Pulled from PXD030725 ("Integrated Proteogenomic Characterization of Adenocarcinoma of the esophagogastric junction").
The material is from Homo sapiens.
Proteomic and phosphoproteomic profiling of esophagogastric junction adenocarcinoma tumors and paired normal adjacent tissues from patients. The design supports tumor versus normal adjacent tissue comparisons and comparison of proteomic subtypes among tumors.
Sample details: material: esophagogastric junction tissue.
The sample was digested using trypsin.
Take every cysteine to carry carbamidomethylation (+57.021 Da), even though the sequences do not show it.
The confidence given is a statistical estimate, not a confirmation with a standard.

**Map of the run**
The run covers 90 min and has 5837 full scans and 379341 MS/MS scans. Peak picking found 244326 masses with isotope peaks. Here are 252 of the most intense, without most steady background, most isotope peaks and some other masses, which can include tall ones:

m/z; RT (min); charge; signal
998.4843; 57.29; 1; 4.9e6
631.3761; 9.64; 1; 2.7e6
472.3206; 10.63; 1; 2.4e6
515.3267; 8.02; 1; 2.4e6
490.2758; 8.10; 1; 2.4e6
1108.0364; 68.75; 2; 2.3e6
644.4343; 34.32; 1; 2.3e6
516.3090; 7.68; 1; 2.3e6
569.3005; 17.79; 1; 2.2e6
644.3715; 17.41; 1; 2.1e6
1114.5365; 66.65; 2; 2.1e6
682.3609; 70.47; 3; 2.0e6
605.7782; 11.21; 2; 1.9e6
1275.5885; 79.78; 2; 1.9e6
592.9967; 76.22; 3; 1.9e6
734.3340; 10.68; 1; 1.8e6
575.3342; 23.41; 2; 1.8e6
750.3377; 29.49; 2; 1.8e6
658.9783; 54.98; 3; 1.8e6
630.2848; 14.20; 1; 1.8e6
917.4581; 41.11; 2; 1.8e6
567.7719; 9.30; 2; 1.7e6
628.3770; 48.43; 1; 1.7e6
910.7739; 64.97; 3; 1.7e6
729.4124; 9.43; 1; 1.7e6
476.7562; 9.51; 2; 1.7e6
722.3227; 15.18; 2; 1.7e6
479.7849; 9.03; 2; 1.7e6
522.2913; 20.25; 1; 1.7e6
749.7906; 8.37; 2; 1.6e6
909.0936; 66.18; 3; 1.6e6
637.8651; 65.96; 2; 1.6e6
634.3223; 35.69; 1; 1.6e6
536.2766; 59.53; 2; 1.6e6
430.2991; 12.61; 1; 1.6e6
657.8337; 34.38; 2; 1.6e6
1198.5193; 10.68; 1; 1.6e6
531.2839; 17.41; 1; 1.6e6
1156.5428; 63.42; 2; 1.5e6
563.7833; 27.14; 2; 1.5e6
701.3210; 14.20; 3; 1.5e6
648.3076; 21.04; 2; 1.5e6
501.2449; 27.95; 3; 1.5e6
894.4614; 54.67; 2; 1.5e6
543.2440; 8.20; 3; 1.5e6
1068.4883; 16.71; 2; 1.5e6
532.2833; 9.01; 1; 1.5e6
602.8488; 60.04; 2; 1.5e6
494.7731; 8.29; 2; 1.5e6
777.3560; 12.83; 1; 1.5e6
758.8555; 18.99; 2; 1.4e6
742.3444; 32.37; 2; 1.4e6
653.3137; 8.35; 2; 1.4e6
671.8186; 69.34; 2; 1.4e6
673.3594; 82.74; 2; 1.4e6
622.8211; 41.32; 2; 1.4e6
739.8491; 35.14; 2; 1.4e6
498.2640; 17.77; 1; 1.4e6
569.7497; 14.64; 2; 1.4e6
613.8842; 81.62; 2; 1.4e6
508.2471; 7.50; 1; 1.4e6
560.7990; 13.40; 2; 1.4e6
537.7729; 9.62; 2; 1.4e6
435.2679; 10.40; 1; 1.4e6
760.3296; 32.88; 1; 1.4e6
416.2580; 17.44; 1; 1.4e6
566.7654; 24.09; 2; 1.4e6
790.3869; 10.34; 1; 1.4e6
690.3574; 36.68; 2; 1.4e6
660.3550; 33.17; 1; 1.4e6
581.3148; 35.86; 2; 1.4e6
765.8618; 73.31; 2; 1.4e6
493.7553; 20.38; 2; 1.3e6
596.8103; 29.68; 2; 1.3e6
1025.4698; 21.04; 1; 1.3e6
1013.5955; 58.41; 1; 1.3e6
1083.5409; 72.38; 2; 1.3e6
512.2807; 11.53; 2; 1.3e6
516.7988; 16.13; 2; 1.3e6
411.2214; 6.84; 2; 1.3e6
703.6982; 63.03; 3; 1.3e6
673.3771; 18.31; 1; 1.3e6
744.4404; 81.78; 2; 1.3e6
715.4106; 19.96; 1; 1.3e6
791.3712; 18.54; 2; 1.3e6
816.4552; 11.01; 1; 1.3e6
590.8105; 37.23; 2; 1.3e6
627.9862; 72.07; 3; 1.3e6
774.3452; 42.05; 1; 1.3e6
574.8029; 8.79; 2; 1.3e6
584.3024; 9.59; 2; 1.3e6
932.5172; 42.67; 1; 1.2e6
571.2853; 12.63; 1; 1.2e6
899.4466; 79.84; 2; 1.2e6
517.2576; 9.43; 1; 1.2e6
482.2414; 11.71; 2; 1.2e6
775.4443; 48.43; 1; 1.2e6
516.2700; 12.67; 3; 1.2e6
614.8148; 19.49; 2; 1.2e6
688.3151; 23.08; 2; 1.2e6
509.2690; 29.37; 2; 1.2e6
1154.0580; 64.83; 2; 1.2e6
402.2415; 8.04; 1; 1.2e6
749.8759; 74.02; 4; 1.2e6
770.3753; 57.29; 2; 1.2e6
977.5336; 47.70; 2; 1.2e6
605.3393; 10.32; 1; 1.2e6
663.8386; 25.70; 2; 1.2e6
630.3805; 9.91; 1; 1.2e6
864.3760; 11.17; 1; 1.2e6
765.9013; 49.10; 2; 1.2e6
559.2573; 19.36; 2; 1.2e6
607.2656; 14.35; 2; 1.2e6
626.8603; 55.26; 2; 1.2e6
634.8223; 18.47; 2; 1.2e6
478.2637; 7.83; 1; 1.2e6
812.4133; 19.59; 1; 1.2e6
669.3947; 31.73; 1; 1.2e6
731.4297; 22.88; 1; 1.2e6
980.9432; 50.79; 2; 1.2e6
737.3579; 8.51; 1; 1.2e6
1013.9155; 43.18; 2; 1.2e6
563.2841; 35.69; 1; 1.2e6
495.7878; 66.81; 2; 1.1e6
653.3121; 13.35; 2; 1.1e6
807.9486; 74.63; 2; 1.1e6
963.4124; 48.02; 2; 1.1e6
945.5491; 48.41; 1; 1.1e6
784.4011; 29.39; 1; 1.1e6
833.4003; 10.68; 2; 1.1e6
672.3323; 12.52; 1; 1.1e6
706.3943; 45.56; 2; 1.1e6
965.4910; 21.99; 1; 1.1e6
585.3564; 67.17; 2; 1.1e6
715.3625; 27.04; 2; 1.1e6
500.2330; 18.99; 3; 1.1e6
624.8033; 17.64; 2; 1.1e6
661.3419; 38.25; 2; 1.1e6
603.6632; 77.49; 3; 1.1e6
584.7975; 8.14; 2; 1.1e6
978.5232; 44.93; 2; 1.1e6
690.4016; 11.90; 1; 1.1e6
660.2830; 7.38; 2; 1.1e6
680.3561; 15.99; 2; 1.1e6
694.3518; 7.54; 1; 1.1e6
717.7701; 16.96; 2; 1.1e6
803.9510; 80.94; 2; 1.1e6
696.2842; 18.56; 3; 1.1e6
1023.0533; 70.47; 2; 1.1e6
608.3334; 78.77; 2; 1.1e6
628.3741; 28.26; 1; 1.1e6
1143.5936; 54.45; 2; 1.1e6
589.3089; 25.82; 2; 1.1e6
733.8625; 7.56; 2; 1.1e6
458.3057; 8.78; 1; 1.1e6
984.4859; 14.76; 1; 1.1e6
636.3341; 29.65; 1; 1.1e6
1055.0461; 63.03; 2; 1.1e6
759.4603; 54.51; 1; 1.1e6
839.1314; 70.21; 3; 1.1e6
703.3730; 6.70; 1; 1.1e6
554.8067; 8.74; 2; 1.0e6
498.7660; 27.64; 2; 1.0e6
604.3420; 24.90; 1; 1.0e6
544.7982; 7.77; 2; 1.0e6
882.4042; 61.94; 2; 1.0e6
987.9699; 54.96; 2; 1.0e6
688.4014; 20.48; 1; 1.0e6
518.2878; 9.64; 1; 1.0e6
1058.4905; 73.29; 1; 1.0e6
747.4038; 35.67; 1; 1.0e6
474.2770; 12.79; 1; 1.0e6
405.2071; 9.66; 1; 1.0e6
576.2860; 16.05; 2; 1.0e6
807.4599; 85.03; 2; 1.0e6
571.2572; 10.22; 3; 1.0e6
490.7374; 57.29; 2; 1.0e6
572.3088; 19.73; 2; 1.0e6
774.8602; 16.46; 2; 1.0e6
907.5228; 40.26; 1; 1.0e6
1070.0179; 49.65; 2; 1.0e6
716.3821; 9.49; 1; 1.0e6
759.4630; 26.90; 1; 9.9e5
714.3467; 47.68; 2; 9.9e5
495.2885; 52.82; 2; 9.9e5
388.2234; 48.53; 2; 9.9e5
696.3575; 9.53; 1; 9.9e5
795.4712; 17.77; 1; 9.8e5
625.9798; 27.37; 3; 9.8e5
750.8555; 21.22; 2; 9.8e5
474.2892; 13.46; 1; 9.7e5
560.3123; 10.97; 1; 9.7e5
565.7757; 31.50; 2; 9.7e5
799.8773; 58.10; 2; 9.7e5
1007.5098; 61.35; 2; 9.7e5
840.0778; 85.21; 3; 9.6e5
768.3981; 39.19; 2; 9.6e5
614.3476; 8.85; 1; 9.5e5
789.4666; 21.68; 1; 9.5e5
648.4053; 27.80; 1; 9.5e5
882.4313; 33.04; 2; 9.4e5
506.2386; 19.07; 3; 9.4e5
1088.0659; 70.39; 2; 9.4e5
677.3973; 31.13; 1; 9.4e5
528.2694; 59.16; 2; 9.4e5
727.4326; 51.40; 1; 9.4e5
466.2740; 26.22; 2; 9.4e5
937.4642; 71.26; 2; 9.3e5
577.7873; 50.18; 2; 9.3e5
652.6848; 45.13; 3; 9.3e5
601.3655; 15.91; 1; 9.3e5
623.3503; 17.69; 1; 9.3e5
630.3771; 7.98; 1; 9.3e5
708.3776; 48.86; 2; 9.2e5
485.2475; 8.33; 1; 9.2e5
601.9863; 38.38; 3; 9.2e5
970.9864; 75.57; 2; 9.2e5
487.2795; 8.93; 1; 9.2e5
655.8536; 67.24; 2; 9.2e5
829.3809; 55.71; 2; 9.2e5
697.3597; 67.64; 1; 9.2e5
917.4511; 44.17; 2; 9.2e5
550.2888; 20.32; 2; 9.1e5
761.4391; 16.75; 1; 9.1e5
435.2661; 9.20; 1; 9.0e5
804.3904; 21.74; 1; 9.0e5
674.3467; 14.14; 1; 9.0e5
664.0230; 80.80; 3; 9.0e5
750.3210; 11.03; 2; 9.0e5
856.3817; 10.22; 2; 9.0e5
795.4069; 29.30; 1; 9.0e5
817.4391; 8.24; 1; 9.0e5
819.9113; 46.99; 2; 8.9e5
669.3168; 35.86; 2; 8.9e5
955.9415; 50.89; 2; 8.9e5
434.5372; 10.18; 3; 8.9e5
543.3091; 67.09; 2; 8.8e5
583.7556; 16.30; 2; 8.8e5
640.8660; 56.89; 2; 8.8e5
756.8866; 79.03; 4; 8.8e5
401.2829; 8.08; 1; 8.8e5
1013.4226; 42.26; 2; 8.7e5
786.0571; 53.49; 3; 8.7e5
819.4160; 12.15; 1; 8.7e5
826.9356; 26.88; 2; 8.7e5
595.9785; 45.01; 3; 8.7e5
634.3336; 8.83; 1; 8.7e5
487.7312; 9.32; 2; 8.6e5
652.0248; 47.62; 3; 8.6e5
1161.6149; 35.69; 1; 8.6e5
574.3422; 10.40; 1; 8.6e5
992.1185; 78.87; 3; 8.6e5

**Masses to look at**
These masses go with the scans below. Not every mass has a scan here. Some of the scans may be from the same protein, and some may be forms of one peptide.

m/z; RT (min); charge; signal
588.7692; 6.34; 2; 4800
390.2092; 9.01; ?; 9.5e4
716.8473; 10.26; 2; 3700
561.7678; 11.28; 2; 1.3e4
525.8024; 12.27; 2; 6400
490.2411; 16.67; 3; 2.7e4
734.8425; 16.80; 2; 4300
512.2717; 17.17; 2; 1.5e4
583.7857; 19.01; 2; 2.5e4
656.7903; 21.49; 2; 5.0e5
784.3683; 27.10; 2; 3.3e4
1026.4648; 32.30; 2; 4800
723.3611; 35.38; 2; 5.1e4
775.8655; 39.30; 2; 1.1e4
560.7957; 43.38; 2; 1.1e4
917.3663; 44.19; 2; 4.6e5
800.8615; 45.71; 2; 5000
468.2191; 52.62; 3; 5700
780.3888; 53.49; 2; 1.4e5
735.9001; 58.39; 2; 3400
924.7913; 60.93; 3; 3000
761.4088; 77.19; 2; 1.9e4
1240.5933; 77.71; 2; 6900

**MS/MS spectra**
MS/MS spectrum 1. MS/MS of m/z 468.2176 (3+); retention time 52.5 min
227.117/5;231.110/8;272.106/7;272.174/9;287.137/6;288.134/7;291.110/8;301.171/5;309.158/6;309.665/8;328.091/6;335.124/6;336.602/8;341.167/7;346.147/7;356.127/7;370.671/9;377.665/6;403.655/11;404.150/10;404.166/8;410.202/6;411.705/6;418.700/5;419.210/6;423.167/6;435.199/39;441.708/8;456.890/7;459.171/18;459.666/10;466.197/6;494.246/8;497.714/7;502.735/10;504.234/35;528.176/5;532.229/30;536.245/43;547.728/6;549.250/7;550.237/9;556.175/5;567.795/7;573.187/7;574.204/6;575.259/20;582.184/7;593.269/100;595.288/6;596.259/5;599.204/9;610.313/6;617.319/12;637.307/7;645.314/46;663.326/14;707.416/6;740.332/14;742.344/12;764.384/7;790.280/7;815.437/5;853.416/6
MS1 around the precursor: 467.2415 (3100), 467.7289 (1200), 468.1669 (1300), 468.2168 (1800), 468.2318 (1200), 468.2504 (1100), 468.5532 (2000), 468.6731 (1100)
Fragment assignments: y(3)+ = 435.199, y(4)+ = 536.245, y(5)+ = 593.269, y(6)+ = 740.332, y(6)++ = 370.671, y(7)+ = 853.416, y(10)++ = 637.307, b(4)+ = 550.237, b(5)+ = 663.326, y(5)-H2O+ = 575.259, y(5)-H2O++ = 288.134, y(7)-NH3++ = 418.700, b(3)-H2O+ = 346.147, b(4)-H2O+ = 532.229, b(5)-H2O+ = 645.314
Top hit: EPHWLFGTMER
Reliability: 99%
Source protein: Choline/ethanolamine kinase (CHKB, Q9Y259)

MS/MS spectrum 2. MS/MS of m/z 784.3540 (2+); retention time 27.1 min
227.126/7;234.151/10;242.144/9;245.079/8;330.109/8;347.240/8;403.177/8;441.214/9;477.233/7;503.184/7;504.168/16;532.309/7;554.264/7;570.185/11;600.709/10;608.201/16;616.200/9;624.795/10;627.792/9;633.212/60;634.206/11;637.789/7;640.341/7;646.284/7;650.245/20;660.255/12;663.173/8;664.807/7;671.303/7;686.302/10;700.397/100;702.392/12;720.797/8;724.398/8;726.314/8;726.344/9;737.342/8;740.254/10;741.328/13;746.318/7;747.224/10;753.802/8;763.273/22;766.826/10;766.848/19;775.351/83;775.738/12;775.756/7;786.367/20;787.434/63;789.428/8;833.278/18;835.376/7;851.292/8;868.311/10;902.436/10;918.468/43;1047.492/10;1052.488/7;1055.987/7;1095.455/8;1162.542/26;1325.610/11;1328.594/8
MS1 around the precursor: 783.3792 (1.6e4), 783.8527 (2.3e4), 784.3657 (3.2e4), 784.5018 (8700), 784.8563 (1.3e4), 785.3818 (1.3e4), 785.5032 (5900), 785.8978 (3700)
Fragment assignments: y(5)+ = 532.309, y(7)+ = 700.397, y(8)+ = 787.434, y(9)+ = 918.468, y(11)+ = 1162.542, y(12)+ = 1325.610, b(5)+ = 650.245, b(7)+ = 868.311, b(4)-H2O+ = 503.184, b(4)-NH3+ = 504.168, b(5)-NH3+ = 633.212, b(6)-H2O+ = 763.273, b(7)-NH3+ = 851.292, prec-H2O++ = 775.351, internal DE = 245.079
Top hit: QNYDEMSPAGQISK
Reliability: 90%
Source protein: Golgin subfamily B member 1 (GOLGB1, Q14789)

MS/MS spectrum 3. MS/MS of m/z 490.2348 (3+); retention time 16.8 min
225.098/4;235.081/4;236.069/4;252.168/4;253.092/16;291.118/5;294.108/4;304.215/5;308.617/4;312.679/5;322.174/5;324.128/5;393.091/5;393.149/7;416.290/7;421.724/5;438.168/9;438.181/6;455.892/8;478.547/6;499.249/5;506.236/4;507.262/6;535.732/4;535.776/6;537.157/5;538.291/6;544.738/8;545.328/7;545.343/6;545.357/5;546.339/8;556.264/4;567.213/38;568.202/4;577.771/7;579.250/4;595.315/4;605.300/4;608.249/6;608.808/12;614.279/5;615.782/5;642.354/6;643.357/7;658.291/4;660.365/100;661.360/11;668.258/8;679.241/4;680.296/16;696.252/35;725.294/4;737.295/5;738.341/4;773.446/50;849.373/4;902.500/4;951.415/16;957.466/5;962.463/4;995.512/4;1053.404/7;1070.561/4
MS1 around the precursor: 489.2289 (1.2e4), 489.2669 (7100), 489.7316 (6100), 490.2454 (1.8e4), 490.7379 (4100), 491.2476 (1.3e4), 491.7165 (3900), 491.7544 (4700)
Fragment assignments: y(3)+ = 416.290, y(4)+ = 545.343, y(5)+ = 660.365, y(6)+ = 773.446, y(10)++ = 608.808, b(2)+ = 253.092, b(3)+ = 324.128, b(4)+ = 438.168, b(5)+ = 567.213, b(6)+ = 696.252, b(9)+ = 1053.404, y(5)-H2O+ = 642.354, y(5)-NH3++ = 322.174, y(8)-H2O++ = 507.262, b(2)-H2O+ = 235.081, a(2)+ = 225.098, a(6)+ = 668.258
Top hit: DHANEELDELKR
Reliability: 99%
Source protein: Golgin subfamily B member 1 (GOLGB1, Q14789)

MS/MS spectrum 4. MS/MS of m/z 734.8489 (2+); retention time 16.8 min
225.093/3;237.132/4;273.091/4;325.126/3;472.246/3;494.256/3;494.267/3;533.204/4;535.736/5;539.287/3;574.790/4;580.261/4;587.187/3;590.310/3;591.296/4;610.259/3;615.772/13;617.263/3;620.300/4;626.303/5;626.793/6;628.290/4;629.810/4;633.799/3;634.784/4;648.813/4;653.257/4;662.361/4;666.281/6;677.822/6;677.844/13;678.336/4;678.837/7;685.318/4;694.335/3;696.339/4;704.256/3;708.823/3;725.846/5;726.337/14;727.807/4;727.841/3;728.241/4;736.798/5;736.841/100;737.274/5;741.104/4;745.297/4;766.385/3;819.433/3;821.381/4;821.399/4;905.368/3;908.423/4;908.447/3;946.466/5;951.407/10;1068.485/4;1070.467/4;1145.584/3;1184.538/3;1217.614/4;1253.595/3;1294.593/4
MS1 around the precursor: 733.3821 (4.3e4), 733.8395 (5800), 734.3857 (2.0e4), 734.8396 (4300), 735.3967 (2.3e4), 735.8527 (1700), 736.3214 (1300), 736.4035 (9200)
Fragment assignments: y(9)+ = 1145.584, b(11)+ = 1294.593, prec-H2O++ = 725.846, prec-NH3++ = 726.337
Top hit: DHANEELDELKR
Reliability: 60%
Source protein: Golgin subfamily B member 1 (GOLGB1, Q14789), if the peptide is right

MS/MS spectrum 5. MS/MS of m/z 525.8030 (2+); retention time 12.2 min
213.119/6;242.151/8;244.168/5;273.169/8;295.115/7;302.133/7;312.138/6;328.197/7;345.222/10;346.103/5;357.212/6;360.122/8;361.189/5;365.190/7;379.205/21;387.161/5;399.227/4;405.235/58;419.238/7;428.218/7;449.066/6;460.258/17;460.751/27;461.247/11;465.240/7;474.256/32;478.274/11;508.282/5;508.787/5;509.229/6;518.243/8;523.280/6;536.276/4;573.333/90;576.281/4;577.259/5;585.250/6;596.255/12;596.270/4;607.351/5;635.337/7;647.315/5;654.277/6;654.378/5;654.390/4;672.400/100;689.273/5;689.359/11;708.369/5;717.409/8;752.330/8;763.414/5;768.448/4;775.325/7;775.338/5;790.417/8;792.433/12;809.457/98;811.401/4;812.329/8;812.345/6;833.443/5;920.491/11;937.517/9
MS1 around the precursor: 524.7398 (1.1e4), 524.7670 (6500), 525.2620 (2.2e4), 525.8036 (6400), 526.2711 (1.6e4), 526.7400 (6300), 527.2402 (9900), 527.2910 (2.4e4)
Fragment assignments: y(3)+ = 345.222, y(5)+ = 573.333, y(6)+ = 672.400, y(7)+ = 809.457, y(7)++ = 405.235, y(8)+ = 937.517, b(2)+ = 242.151, b(3)+ = 379.205, b(4)+ = 478.274, y(3)-NH3+ = 328.197, y(6)-H2O+ = 654.390, y(7)-NH3+ = 792.433, y(8)-NH3+ = 920.491, y(8)-NH3++ = 460.751, b(4)-NH3+ = 461.247, b(6)-NH3+ = 689.359, internal QHV = 365.190, internal HVVE = 465.240
Top hit: IQHVVEAVR
Reliability: 99%
Source protein: Golgin subfamily B member 1 (GOLGB1, Q14789)

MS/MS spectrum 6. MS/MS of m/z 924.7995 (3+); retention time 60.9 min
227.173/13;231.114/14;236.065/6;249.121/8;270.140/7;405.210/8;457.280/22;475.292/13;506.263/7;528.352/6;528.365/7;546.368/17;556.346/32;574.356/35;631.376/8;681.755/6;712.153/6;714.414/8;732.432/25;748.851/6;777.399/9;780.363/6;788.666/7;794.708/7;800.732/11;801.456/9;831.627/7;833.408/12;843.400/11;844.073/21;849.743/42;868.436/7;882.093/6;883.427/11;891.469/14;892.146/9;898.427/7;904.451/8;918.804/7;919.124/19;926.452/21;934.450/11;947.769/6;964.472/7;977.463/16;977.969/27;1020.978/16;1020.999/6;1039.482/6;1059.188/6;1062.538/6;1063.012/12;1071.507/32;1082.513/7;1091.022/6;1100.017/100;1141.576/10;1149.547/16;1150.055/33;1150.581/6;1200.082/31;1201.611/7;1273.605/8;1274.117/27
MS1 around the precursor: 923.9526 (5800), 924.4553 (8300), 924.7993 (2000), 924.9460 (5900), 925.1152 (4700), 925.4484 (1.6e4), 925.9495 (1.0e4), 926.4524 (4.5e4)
Fragment assignments: y(6)+ = 777.399, y(8)+ = 1062.538, y(15)++ = 883.427, y(17)++ = 977.463, y(18)++ = 1020.978, y(19)++ = 1071.507, y(20)++ = 1100.017, y(21)++ = 1149.547, y(22)++ = 1200.082, y(23)++ = 1273.605, b(2)+ = 227.173, b(4)+ = 475.292, b(5)+ = 574.356, b(6)+ = 631.376, b(7)+ = 732.432, y(19)-NH3++ = 1063.012, y(20)-H2O++ = 1091.022, b(4)-H2O+ = 457.280, b(5)-H2O+ = 556.346, b(7)-H2O+ = 714.414, b(8)-H2O+ = 801.456, prec-H2O+++ = 918.804, prec-NH3+++ = 919.124, internal FT = 249.121, internal FTVG = 405.210, y(17)++ 13C = 977.969, y(21)++ 13C = 1150.055
Top hit: LIFTVGTSSTTGETDTVVWNEIHHK
Reliability: 90%
Source protein: Probable E3 ubiquitin-protein ligase DTX2 (DTX2, Q86UW9)

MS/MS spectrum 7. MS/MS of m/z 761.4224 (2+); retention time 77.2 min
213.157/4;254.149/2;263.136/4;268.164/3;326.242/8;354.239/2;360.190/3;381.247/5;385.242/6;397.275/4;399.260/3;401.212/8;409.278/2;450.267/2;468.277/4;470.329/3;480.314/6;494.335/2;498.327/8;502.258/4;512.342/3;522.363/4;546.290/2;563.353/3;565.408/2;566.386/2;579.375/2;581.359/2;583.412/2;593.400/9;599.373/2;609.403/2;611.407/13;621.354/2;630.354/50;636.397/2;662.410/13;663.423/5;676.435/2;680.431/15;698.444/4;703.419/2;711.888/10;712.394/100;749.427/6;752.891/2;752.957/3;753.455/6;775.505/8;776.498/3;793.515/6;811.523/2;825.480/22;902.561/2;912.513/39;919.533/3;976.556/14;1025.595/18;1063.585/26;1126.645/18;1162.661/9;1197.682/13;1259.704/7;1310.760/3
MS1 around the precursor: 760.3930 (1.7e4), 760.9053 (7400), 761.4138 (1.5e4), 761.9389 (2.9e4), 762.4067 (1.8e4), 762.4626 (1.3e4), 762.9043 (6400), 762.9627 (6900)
Fragment assignments: y(6)+ = 749.427, y(8)+ = 919.533, y(9)+ = 976.556, y(10)+ = 1063.585, y(11)+ = 1162.661, y(12)+ = 1259.704, y(12)++ = 630.354, y(13)++ = 711.888, b(2)+ = 263.136, b(3)+ = 360.190, b(5)+ = 546.290, y(12)-H2O++ = 621.354
Top hit: VYPVSGGLSNLLFR
Reliability: 99%
Source protein: Choline/ethanolamine kinase (CHKB, Q9Y259)
Likely interfering peptide: VLLATLSIPITPER/2 at m/z 761.96, with b(2)+ = 213.157, b(3)+ = 326.242, y(3)+ = 401.212, b(5)+ = 498.327, y(4)+ = 502.258, b(6)+ = 611.407, b(7)+ = 698.444, y(6)+ = 712.394, b(8)+ = 811.523, y(7)+ = 825.480, y(8)+ = 912.513, y(9)+ = 1025.595, y(10)+ = 1126.645, y(11)+ = 1197.682, y(12)+ = 1310.760

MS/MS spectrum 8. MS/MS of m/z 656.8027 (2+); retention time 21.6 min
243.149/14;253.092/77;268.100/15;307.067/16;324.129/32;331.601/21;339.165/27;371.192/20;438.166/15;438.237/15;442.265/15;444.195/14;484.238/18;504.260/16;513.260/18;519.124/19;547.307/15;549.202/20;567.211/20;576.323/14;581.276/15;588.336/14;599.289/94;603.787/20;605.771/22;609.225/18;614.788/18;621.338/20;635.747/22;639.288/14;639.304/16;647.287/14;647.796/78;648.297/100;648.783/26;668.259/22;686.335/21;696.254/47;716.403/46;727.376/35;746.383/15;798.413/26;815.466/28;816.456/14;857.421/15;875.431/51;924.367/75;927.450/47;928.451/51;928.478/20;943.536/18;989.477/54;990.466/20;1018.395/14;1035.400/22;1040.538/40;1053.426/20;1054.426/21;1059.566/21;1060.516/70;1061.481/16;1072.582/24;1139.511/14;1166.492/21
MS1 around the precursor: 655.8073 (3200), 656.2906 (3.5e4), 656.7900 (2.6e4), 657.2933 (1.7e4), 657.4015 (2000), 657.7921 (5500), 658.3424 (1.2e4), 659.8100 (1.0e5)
Relative to scan 3, this peptide measures about 156.09 Da lighter. The peaks in common include scan 3's b(2)+, b(3)+, b(4)+, b(5)+ and b(6)+. Shifted by that mass: that scan's y(5)+ to 504.260 (y(4)+ here).
Fragment assignments: y(4)+ = 504.260, y(6)+ = 746.383, y(7)+ = 875.431, y(8)+ = 989.477, y(9)+ = 1060.516, y(10)++ = 599.289, b(2)+ = 253.092, b(3)+ = 324.129, b(4)+ = 438.166, b(5)+ = 567.211, b(6)+ = 696.254, b(8)+ = 924.367, b(10)+ = 1166.492, y(7)-H2O+ = 857.421, b(5)-H2O+ = 549.202, b(9)-H2O+ = 1035.400, a(6)+ = 668.259, prec-H2O++ = 647.796, prec-NH3++ = 648.297
Top hit: DHANEELDELK
Reliability: 99%
Source protein: Golgin subfamily B member 1 (GOLGB1, Q14789)

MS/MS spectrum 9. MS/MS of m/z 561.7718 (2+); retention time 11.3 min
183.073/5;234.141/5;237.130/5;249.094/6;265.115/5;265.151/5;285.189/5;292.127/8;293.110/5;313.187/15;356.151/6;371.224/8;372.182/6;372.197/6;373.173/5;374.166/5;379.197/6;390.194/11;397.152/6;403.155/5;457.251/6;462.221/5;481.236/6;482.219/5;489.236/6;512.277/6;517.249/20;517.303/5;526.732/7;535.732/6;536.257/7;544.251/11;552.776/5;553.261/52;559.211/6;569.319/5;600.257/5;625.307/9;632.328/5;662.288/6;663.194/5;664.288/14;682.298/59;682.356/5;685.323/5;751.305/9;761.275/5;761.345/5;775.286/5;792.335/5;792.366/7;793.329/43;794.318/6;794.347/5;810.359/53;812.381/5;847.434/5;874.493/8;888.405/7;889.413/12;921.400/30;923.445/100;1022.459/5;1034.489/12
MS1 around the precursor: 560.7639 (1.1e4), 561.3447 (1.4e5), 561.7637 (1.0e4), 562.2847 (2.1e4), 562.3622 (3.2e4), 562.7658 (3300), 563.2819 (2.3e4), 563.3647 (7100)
Fragment assignments: y(3)+ = 390.194, y(4)+ = 553.261, y(5)+ = 682.298, y(6)+ = 810.359, y(7)+ = 923.445, y(7)++ = 462.221, b(3)+ = 313.187, y(3)-H2O+ = 372.182, y(3)-NH3+ = 373.173, y(5)-H2O+ = 664.288, y(6)-H2O+ = 792.366, y(6)-NH3+ = 793.329, y(8)-NH3+ = 1034.489, y(8)-H2O++ = 517.249, b(2)-NH3+ = 183.073, a(3)+ = 285.189, prec-H2O++ = 552.776, internal EY-CO = 265.115, internal YQ = 292.127, internal EY = 293.110
Top hit: AQLQEYQDK
Reliability: 99%
Source protein: Golgin subfamily B member 1 (GOLGB1, Q14789)

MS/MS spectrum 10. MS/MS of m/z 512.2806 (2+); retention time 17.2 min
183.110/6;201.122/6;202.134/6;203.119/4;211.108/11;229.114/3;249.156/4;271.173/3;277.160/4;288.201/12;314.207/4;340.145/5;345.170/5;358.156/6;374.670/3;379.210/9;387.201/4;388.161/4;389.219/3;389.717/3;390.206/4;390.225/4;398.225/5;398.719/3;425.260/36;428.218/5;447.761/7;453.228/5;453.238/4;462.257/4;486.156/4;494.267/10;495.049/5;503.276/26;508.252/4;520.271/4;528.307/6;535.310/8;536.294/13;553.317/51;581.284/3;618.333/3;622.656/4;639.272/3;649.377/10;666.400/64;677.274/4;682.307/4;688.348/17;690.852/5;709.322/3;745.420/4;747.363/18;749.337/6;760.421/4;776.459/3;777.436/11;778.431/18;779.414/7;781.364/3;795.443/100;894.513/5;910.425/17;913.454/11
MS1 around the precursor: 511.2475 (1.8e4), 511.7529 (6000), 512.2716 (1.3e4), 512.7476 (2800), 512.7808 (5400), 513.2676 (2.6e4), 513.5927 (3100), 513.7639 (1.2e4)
Fragment assignments: y(2)+ = 288.201, y(3)+ = 425.260, y(4)+ = 553.317, y(4)++ = 277.160, y(5)+ = 666.400, y(6)+ = 795.443, y(6)++ = 398.225, y(7)+ = 894.513, y(7)++ = 447.761, b(2)+ = 229.114, b(3)+ = 358.156, y(2)-NH3+ = 271.173, y(4)-H2O+ = 535.310, y(4)-NH3+ = 536.294, y(5)-NH3+ = 649.377, y(6)-H2O+ = 777.436, y(6)-H2O++ = 389.219, y(6)-NH3++ = 389.717, b(2)-H2O+ = 211.108, b(3)-H2O+ = 340.145, b(4)-H2O+ = 453.238, b(5)-H2O+ = 581.284, a(2)+ = 201.122, prec-H2O++ = 503.276
Top hit: EVELQHIR
Reliability: 98%
Source protein: Golgin subfamily B member 1 (GOLGB1, Q14789) (or a close relative)

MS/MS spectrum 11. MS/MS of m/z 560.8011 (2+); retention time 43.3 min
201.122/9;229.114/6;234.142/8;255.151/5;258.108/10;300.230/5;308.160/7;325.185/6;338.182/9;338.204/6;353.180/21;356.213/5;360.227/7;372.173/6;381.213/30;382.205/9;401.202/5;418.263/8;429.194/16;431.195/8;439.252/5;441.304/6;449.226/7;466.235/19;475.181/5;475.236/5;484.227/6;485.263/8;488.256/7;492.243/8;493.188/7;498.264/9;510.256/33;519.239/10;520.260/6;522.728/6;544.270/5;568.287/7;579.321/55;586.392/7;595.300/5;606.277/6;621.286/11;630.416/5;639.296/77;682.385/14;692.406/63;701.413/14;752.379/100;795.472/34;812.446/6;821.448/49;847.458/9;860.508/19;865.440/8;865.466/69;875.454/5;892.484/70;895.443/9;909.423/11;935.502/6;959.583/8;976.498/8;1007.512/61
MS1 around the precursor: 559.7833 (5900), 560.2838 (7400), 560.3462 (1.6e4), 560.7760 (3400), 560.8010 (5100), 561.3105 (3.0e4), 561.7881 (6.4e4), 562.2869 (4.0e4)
Fragment assignments: y(2)+ = 338.182, y(3)+ = 466.235, y(4)+ = 579.321, y(5)+ = 692.406, y(6)+ = 821.448, y(7)+ = 892.484, y(8)+ = 1007.512, b(2)+ = 229.114, b(4)+ = 429.194, y(7)-NH3+ = 875.454, a(2)+ = 201.122, a(4)+ = 401.202
Top hit: LDAELIQYR
Reliability: 99%
Source protein: Golgin subfamily B member 1 (GOLGB1, Q14789)
Likely interfering peptide: EQILEEFSK/2 at m/z 561.78, with y(2)+ = 234.142, b(2)+ = 258.108, y(3)+ = 381.213, y(4)+ = 510.256, y(5)+ = 639.296, y(6)+ = 752.379, y(7)+ = 865.466

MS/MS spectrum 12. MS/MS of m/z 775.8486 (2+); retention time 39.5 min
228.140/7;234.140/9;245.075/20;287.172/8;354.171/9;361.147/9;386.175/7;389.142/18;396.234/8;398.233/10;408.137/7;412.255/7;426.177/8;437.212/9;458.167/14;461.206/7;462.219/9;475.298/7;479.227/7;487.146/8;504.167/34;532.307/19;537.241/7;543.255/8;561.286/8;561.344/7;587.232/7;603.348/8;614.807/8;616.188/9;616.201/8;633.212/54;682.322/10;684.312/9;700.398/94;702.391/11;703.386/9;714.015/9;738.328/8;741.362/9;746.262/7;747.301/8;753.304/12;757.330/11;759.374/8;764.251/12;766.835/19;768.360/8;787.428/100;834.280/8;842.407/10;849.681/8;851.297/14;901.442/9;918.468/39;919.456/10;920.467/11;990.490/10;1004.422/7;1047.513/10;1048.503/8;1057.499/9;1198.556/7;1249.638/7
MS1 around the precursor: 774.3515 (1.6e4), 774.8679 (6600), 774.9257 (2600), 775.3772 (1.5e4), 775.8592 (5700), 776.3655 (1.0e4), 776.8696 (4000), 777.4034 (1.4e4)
Against scan 2, this peptide measures about 17.01 Da lighter. The peaks in common include that scan's y(5)+, y(7)+, y(8)+ and y(9)+. Moved by the same mass: scan 2's b(7)+ to 851.297.
Fragment assignments: y(5)+ = 532.307, y(6)+ = 603.348, y(7)+ = 700.398, y(8)+ = 787.428, y(9)+ = 918.468, y(10)+ = 1047.513, b(3)+ = 389.142, b(4)+ = 504.167, b(5)+ = 633.212, b(6)+ = 764.251, b(7)+ = 851.297, y(9)-NH3+ = 901.442, b(4)-NH3+ = 487.146, b(5)-NH3+ = 616.188, a(3)+ = 361.147, prec-H2O++ = 766.835, internal DE = 245.075, internal YDE = 408.137
Top hit: [Gln->pyro-Glu]-QNYDEMSPAGQISK
Reliability: 99%
Source protein: Golgin subfamily B member 1 (GOLGB1, Q14789)

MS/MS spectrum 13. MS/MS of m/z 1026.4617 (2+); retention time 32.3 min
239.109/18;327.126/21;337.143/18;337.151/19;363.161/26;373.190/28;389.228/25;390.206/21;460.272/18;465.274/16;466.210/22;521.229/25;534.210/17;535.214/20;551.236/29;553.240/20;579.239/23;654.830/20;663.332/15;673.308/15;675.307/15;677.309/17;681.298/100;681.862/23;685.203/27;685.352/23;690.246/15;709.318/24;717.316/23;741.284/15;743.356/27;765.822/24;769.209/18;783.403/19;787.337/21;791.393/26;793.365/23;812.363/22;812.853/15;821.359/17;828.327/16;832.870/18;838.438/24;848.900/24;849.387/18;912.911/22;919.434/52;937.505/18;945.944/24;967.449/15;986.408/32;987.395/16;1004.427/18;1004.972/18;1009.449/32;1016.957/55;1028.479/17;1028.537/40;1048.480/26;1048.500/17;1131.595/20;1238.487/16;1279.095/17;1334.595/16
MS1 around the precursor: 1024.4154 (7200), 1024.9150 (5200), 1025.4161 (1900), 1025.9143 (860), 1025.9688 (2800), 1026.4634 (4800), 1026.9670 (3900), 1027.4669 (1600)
Fragment assignments: y(3)+ = 390.206, y(7)+ = 919.434, y(11)+ = 1334.595, y(15)++ = 912.911, b(6)+ = 717.316, b(9)+ = 1004.427, b(3)-H2O+ = 337.151, b(9)-H2O+ = 986.408, b(9)-NH3+ = 987.395, prec-H2O++ = 1016.957, internal QSF = 363.161, internal PQQSFS = 675.307
Top hit: EPQQSFSEAQQQLCNTR selected as M+1
Reliability: 95%
Source protein: Golgin subfamily B member 1 (GOLGB1, Q14789)

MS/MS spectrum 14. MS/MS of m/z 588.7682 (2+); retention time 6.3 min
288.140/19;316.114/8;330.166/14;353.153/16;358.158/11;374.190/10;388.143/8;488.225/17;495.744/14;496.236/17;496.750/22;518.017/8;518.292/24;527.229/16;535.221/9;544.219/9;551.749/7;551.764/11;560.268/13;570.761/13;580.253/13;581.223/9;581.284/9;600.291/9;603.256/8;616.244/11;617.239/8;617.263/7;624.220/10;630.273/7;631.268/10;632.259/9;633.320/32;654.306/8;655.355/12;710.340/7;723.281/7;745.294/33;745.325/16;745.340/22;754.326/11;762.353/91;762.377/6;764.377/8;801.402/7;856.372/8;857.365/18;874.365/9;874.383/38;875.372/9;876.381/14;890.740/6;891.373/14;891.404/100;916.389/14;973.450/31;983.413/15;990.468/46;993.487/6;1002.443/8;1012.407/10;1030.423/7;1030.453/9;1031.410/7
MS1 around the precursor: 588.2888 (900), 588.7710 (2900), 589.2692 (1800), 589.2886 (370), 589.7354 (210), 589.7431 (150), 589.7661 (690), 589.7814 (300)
Fragment assignments: y(4)+ = 518.292, y(5)+ = 633.320, y(6)+ = 762.353, y(7)+ = 891.404, y(8)+ = 990.468, y(8)++ = 495.744, y(9)++ = 560.268, b(5)+ = 544.219, b(8)+ = 916.389, b(9)+ = 1030.423, y(6)-NH3+ = 745.340, y(7)-NH3+ = 874.383, y(8)-NH3+ = 973.450, y(9)-NH3++ = 551.749, b(9)-H2O+ = 1012.407, prec-NH3++ = 580.253, internal EVE = 358.158
Top hit: GEVEEDKENK
Reliability: 99%
Source protein: Golgin subfamily B member 1 (GOLGB1, Q14789)

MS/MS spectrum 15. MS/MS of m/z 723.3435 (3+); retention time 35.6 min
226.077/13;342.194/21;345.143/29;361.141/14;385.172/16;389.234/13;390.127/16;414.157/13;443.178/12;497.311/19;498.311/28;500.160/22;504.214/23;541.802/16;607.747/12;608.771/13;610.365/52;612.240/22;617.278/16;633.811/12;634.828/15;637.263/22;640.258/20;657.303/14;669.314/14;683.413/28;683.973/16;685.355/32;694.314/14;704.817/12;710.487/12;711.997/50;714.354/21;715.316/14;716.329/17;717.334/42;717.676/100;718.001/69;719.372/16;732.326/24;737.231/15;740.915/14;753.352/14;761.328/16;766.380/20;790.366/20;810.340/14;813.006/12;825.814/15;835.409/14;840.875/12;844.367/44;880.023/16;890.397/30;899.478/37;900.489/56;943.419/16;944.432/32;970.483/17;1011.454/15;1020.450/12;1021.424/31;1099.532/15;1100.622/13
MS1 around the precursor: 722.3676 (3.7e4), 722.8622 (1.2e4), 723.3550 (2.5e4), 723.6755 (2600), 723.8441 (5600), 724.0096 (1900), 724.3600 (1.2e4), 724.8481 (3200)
Fragment assignments: y(3)+ = 389.234, y(6)+ = 719.372, y(8)+ = 970.483, y(13)++ = 766.380, b(5)+ = 637.263, b(14)++ = 840.875, b(15)++ = 890.397, b(17)++ = 1011.454, b(12)-H2O++ = 716.329, prec-H2O+++ = 717.334, prec-NH3+++ = 717.676
Top hit: ENQQHYGDLLNHCAVLEK
Reliability: 90%
Source protein: Golgin subfamily B member 1 (GOLGB1, Q14789)

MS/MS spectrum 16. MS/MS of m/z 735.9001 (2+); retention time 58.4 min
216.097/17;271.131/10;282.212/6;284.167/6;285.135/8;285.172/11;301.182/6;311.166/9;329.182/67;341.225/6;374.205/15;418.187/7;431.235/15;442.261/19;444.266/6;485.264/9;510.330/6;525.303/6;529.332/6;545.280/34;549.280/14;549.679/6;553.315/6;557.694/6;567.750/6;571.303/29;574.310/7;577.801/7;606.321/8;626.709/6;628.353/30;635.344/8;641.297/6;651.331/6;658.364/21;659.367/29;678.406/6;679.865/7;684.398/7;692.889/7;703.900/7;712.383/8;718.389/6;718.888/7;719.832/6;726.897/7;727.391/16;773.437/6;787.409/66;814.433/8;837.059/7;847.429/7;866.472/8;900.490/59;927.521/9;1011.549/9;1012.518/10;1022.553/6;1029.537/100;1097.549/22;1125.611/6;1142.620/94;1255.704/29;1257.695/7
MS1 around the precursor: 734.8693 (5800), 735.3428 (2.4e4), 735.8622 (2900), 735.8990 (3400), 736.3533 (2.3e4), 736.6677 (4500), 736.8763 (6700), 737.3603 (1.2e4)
Fragment assignments: y(2)+ = 284.167, y(3)+ = 431.235, y(4)+ = 545.280, y(5)+ = 658.364, y(6)+ = 787.409, y(7)+ = 900.490, y(8)+ = 1029.537, y(9)+ = 1142.620, y(10)+ = 1255.704, y(10)++ = 628.353, b(2)+ = 216.097, b(3)+ = 329.182, b(4)+ = 442.261, b(5)+ = 571.303, b(6)+ = 684.398, y(8)-NH3+ = 1012.518, y(9)-NH3+ = 1125.611, b(3)-H2O+ = 311.166, b(9)-H2O+ = 1022.553, a(3)+ = 301.182, prec-H2O++ = 726.897, prec-NH3++ = 727.391, internal FH = 285.135
Top hit: SQILELELNFHK
Reliability: 99%
Source protein: Golgin subfamily B member 1 (GOLGB1, Q14789)

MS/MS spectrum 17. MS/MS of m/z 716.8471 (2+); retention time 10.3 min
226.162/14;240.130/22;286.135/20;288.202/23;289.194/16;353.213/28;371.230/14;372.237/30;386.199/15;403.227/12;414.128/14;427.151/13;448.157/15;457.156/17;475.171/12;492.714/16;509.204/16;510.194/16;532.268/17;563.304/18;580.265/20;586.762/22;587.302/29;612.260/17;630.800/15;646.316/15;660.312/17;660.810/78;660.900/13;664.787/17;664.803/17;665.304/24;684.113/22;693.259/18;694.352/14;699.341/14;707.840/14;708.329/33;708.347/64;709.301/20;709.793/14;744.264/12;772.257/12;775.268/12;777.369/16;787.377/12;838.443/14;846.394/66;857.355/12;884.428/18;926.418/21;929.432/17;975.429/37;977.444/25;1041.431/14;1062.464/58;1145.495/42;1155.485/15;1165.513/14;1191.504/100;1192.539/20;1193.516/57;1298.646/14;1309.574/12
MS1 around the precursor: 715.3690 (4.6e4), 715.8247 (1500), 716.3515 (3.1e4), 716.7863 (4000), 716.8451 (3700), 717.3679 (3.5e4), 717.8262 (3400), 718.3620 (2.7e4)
Fragment assignments: y(2)+ = 288.202, y(3)+ = 403.227, y(4)+ = 532.268, y(5)+ = 646.316, y(7)+ = 846.394, y(8)+ = 975.429, y(9)+ = 1062.464, y(10)+ = 1191.504, y(11)++ = 660.312, b(3)+ = 371.230, b(5)+ = 587.302, b(7)+ = 787.377, b(10)+ = 1145.495, y(3)-NH3+ = 386.199, y(6)-H2O+ = 699.341, b(3)-H2O+ = 353.213, prec-H2O++ = 707.840, prec-NH3++ = 708.329
Top hit: LKESEEANEDLR
Reliability: 99%
Source protein: Golgin subfamily B member 1 (GOLGB1, Q14789)

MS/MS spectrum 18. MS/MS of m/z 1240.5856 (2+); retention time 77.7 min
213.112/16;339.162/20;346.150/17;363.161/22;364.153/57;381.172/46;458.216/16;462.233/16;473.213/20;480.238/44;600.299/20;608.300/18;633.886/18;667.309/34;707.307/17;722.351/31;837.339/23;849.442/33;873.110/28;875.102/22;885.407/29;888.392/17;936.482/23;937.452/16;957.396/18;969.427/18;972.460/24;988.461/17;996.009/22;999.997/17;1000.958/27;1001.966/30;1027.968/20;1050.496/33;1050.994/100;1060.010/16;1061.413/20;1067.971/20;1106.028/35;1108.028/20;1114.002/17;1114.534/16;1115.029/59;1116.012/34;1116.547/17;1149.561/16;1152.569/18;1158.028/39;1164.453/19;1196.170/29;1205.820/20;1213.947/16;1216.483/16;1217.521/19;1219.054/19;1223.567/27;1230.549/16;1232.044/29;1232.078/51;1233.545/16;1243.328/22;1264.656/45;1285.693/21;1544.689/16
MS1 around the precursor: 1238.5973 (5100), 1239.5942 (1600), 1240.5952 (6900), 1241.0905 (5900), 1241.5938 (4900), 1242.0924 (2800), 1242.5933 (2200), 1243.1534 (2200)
Fragment assignments: y(3)+ = 381.172, y(4)+ = 480.238, y(5)+ = 608.300, y(6)+ = 722.351, y(7)+ = 885.407, y(8)+ = 972.460, y(13)+ = 1544.689, b(7)+ = 849.442, b(8)+ = 936.482, b(11)+ = 1264.656, b(17)++ = 1000.958, b(18)++ = 1050.496, b(19)++ = 1114.534, b(20)++ = 1158.028, y(3)-H2O+ = 363.161, y(3)-NH3+ = 364.153, y(4)-H2O+ = 462.233, b(19)-NH3++ = 1106.028, prec-NH3++ = 1232.078
Top hit: DEQLLHLSSQLEDSYNQVQSF
Reliability: 99%
Source protein: Golgin subfamily B member 1 (GOLGB1, Q14789)

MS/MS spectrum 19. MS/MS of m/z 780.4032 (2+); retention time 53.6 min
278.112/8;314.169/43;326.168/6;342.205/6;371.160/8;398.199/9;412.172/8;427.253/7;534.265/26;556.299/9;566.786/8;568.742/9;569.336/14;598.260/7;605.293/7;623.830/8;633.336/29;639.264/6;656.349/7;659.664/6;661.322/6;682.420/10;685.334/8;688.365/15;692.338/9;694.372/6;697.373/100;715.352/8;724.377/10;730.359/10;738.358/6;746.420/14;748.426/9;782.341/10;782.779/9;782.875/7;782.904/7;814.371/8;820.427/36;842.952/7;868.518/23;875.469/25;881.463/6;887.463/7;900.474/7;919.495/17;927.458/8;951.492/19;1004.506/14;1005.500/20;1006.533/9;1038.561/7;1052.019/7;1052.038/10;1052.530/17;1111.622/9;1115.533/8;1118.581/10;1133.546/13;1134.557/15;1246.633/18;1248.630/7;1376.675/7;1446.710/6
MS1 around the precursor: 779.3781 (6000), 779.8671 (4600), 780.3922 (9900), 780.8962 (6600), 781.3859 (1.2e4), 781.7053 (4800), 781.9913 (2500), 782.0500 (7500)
Fragment assignments: y(4)+ = 534.265, y(5)+ = 633.336, y(6)+ = 746.420, y(7)+ = 875.469, y(8)+ = 1004.506, y(9)+ = 1133.546, y(10)+ = 1246.633, y(10)++ = 623.830, y(12)+ = 1446.710, b(3)+ = 314.169, b(4)+ = 427.253, b(5)+ = 556.299, b(6)+ = 685.334, b(7)+ = 814.371, b(8)+ = 927.458, y(9)-H2O+ = 1115.533, y(12)-NH3++ = 715.352, y(9)+ 13C = 1134.557
Top hit: IAELEEELVCVQK
Reliability: 99%
Source protein: Golgin subfamily B member 1 (GOLGB1, Q14789)

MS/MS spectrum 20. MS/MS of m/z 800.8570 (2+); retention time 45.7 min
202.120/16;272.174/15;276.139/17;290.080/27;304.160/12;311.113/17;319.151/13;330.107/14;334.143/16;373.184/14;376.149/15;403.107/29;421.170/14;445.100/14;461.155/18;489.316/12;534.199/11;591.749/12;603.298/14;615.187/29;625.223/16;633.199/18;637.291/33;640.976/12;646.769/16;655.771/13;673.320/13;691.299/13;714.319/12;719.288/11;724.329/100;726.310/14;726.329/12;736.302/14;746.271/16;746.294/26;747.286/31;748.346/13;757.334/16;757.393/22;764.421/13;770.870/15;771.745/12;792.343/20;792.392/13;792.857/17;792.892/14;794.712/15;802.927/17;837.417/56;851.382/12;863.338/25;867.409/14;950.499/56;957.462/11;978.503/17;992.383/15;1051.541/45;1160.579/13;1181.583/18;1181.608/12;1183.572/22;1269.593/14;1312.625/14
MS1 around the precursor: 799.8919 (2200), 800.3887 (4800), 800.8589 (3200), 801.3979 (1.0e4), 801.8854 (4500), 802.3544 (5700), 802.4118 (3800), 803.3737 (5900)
Fragment assignments: y(6)+ = 637.291, y(7)+ = 724.329, y(8)+ = 837.417, y(9)+ = 950.499, y(10)+ = 1051.541, b(2)+ = 290.080, b(3)-H2O+ = 403.107, b(5)-H2O+ = 633.199, b(6)-H2O+ = 746.294, prec-NH3++ = 792.343
Top hit: ECMETLLSSNASMK
Reliability: 90%
Source protein: Golgin subfamily B member 1 (GOLGB1, Q14789)

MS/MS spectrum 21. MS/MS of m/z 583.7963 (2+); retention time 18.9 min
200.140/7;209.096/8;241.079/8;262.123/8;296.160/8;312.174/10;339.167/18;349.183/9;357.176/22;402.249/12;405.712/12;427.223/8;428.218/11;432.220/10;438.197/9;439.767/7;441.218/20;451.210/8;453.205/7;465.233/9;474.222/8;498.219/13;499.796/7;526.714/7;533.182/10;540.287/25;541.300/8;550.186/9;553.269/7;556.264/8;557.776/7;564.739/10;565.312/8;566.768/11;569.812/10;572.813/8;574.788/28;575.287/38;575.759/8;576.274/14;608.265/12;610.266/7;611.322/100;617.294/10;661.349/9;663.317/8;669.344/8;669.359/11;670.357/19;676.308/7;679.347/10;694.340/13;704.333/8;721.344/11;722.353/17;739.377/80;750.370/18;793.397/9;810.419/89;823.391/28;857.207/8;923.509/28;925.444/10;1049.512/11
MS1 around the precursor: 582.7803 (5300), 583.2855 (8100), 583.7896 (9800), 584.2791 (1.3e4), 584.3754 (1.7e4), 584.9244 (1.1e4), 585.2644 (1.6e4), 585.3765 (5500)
Fragment assignments: y(2)+ = 312.174, y(3)+ = 441.218, y(4)+ = 540.287, y(5)+ = 611.322, y(6)+ = 739.377, y(7)+ = 810.419, y(7)++ = 405.712, y(8)+ = 923.509, b(3)+ = 357.176, b(4)+ = 428.218, b(5)+ = 556.264, y(6)-NH3+ = 722.353, y(7)-NH3+ = 793.397, b(3)-H2O+ = 339.167, prec-H2O++ = 574.788, prec-NH3++ = 575.287
Top hit: ENLAQAVEHR
Reliability: 99%
Source protein: Golgin subfamily B member 1 (GOLGB1, Q14789)

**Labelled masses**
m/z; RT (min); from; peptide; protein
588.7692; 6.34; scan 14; GEVEEDKENK; GOLGB1
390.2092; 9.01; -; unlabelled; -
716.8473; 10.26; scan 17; LKESEEANEDLR; GOLGB1
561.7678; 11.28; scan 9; AQLQEYQDK; GOLGB1
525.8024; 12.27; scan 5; IQHVVEAVR; GOLGB1
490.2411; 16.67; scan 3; DHANEELDELKR; GOLGB1
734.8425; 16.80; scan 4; DHANEELDELKR (uncertain); GOLGB1, if the peptide is right
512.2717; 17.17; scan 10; EVELQHIR; GOLGB1 (or a close relative)
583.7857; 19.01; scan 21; ENLAQAVEHR; GOLGB1
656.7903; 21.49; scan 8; DHANEELDELK; GOLGB1
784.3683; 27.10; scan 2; QNYDEMSPAGQISK; GOLGB1
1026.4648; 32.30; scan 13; EPQQSFSEAQQQLCNTR selected as M+1; GOLGB1
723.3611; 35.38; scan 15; ENQQHYGDLLNHCAVLEK; GOLGB1
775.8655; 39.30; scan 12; [Gln->pyro-Glu]-QNYDEMSPAGQISK; GOLGB1
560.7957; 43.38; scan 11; LDAELIQYR; GOLGB1
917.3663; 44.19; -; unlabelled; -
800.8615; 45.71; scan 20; ECMETLLSSNASMK; GOLGB1
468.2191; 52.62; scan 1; EPHWLFGTMER; CHKB
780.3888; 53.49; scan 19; IAELEEELVCVQK; GOLGB1
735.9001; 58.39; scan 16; SQILELELNFHK; GOLGB1
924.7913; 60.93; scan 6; LIFTVGTSSTTGETDTVVWNEIHHK; DTX2
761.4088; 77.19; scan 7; VYPVSGGLSNLLFR; CHKB
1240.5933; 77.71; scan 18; DEQLLHLSSQLEDSYNQVQSF; GOLGB1

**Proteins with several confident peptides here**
- Scans 1 and 7: 2 peptides of Choline/ethanolamine kinase (CHKB, Q9Y259). These scans cover residues 71-84 and 184-194 of its 395 residues.
- Scans 2, 3, 5, 8, 9, 10, 11, 12, 13, 14, 15, 16, 17, 18, 19, 20 and 21: 16 peptides of Golgin subfamily B member 1 (GOLGB1, Q14789). These scans cover residues 691-702, 961-974, 1035-1044, 1070-1077, 1632-1640, 1712-1725, 2061-2070, 2529-2537, 2576-2587, 2655-2667, 2748-2759, 2814-2834, 2919-2927, 3078-3095 and 3131-3147 of its 3259 residues. 1 of the peptides could also come from a close relative. Scan 4 may belong here too.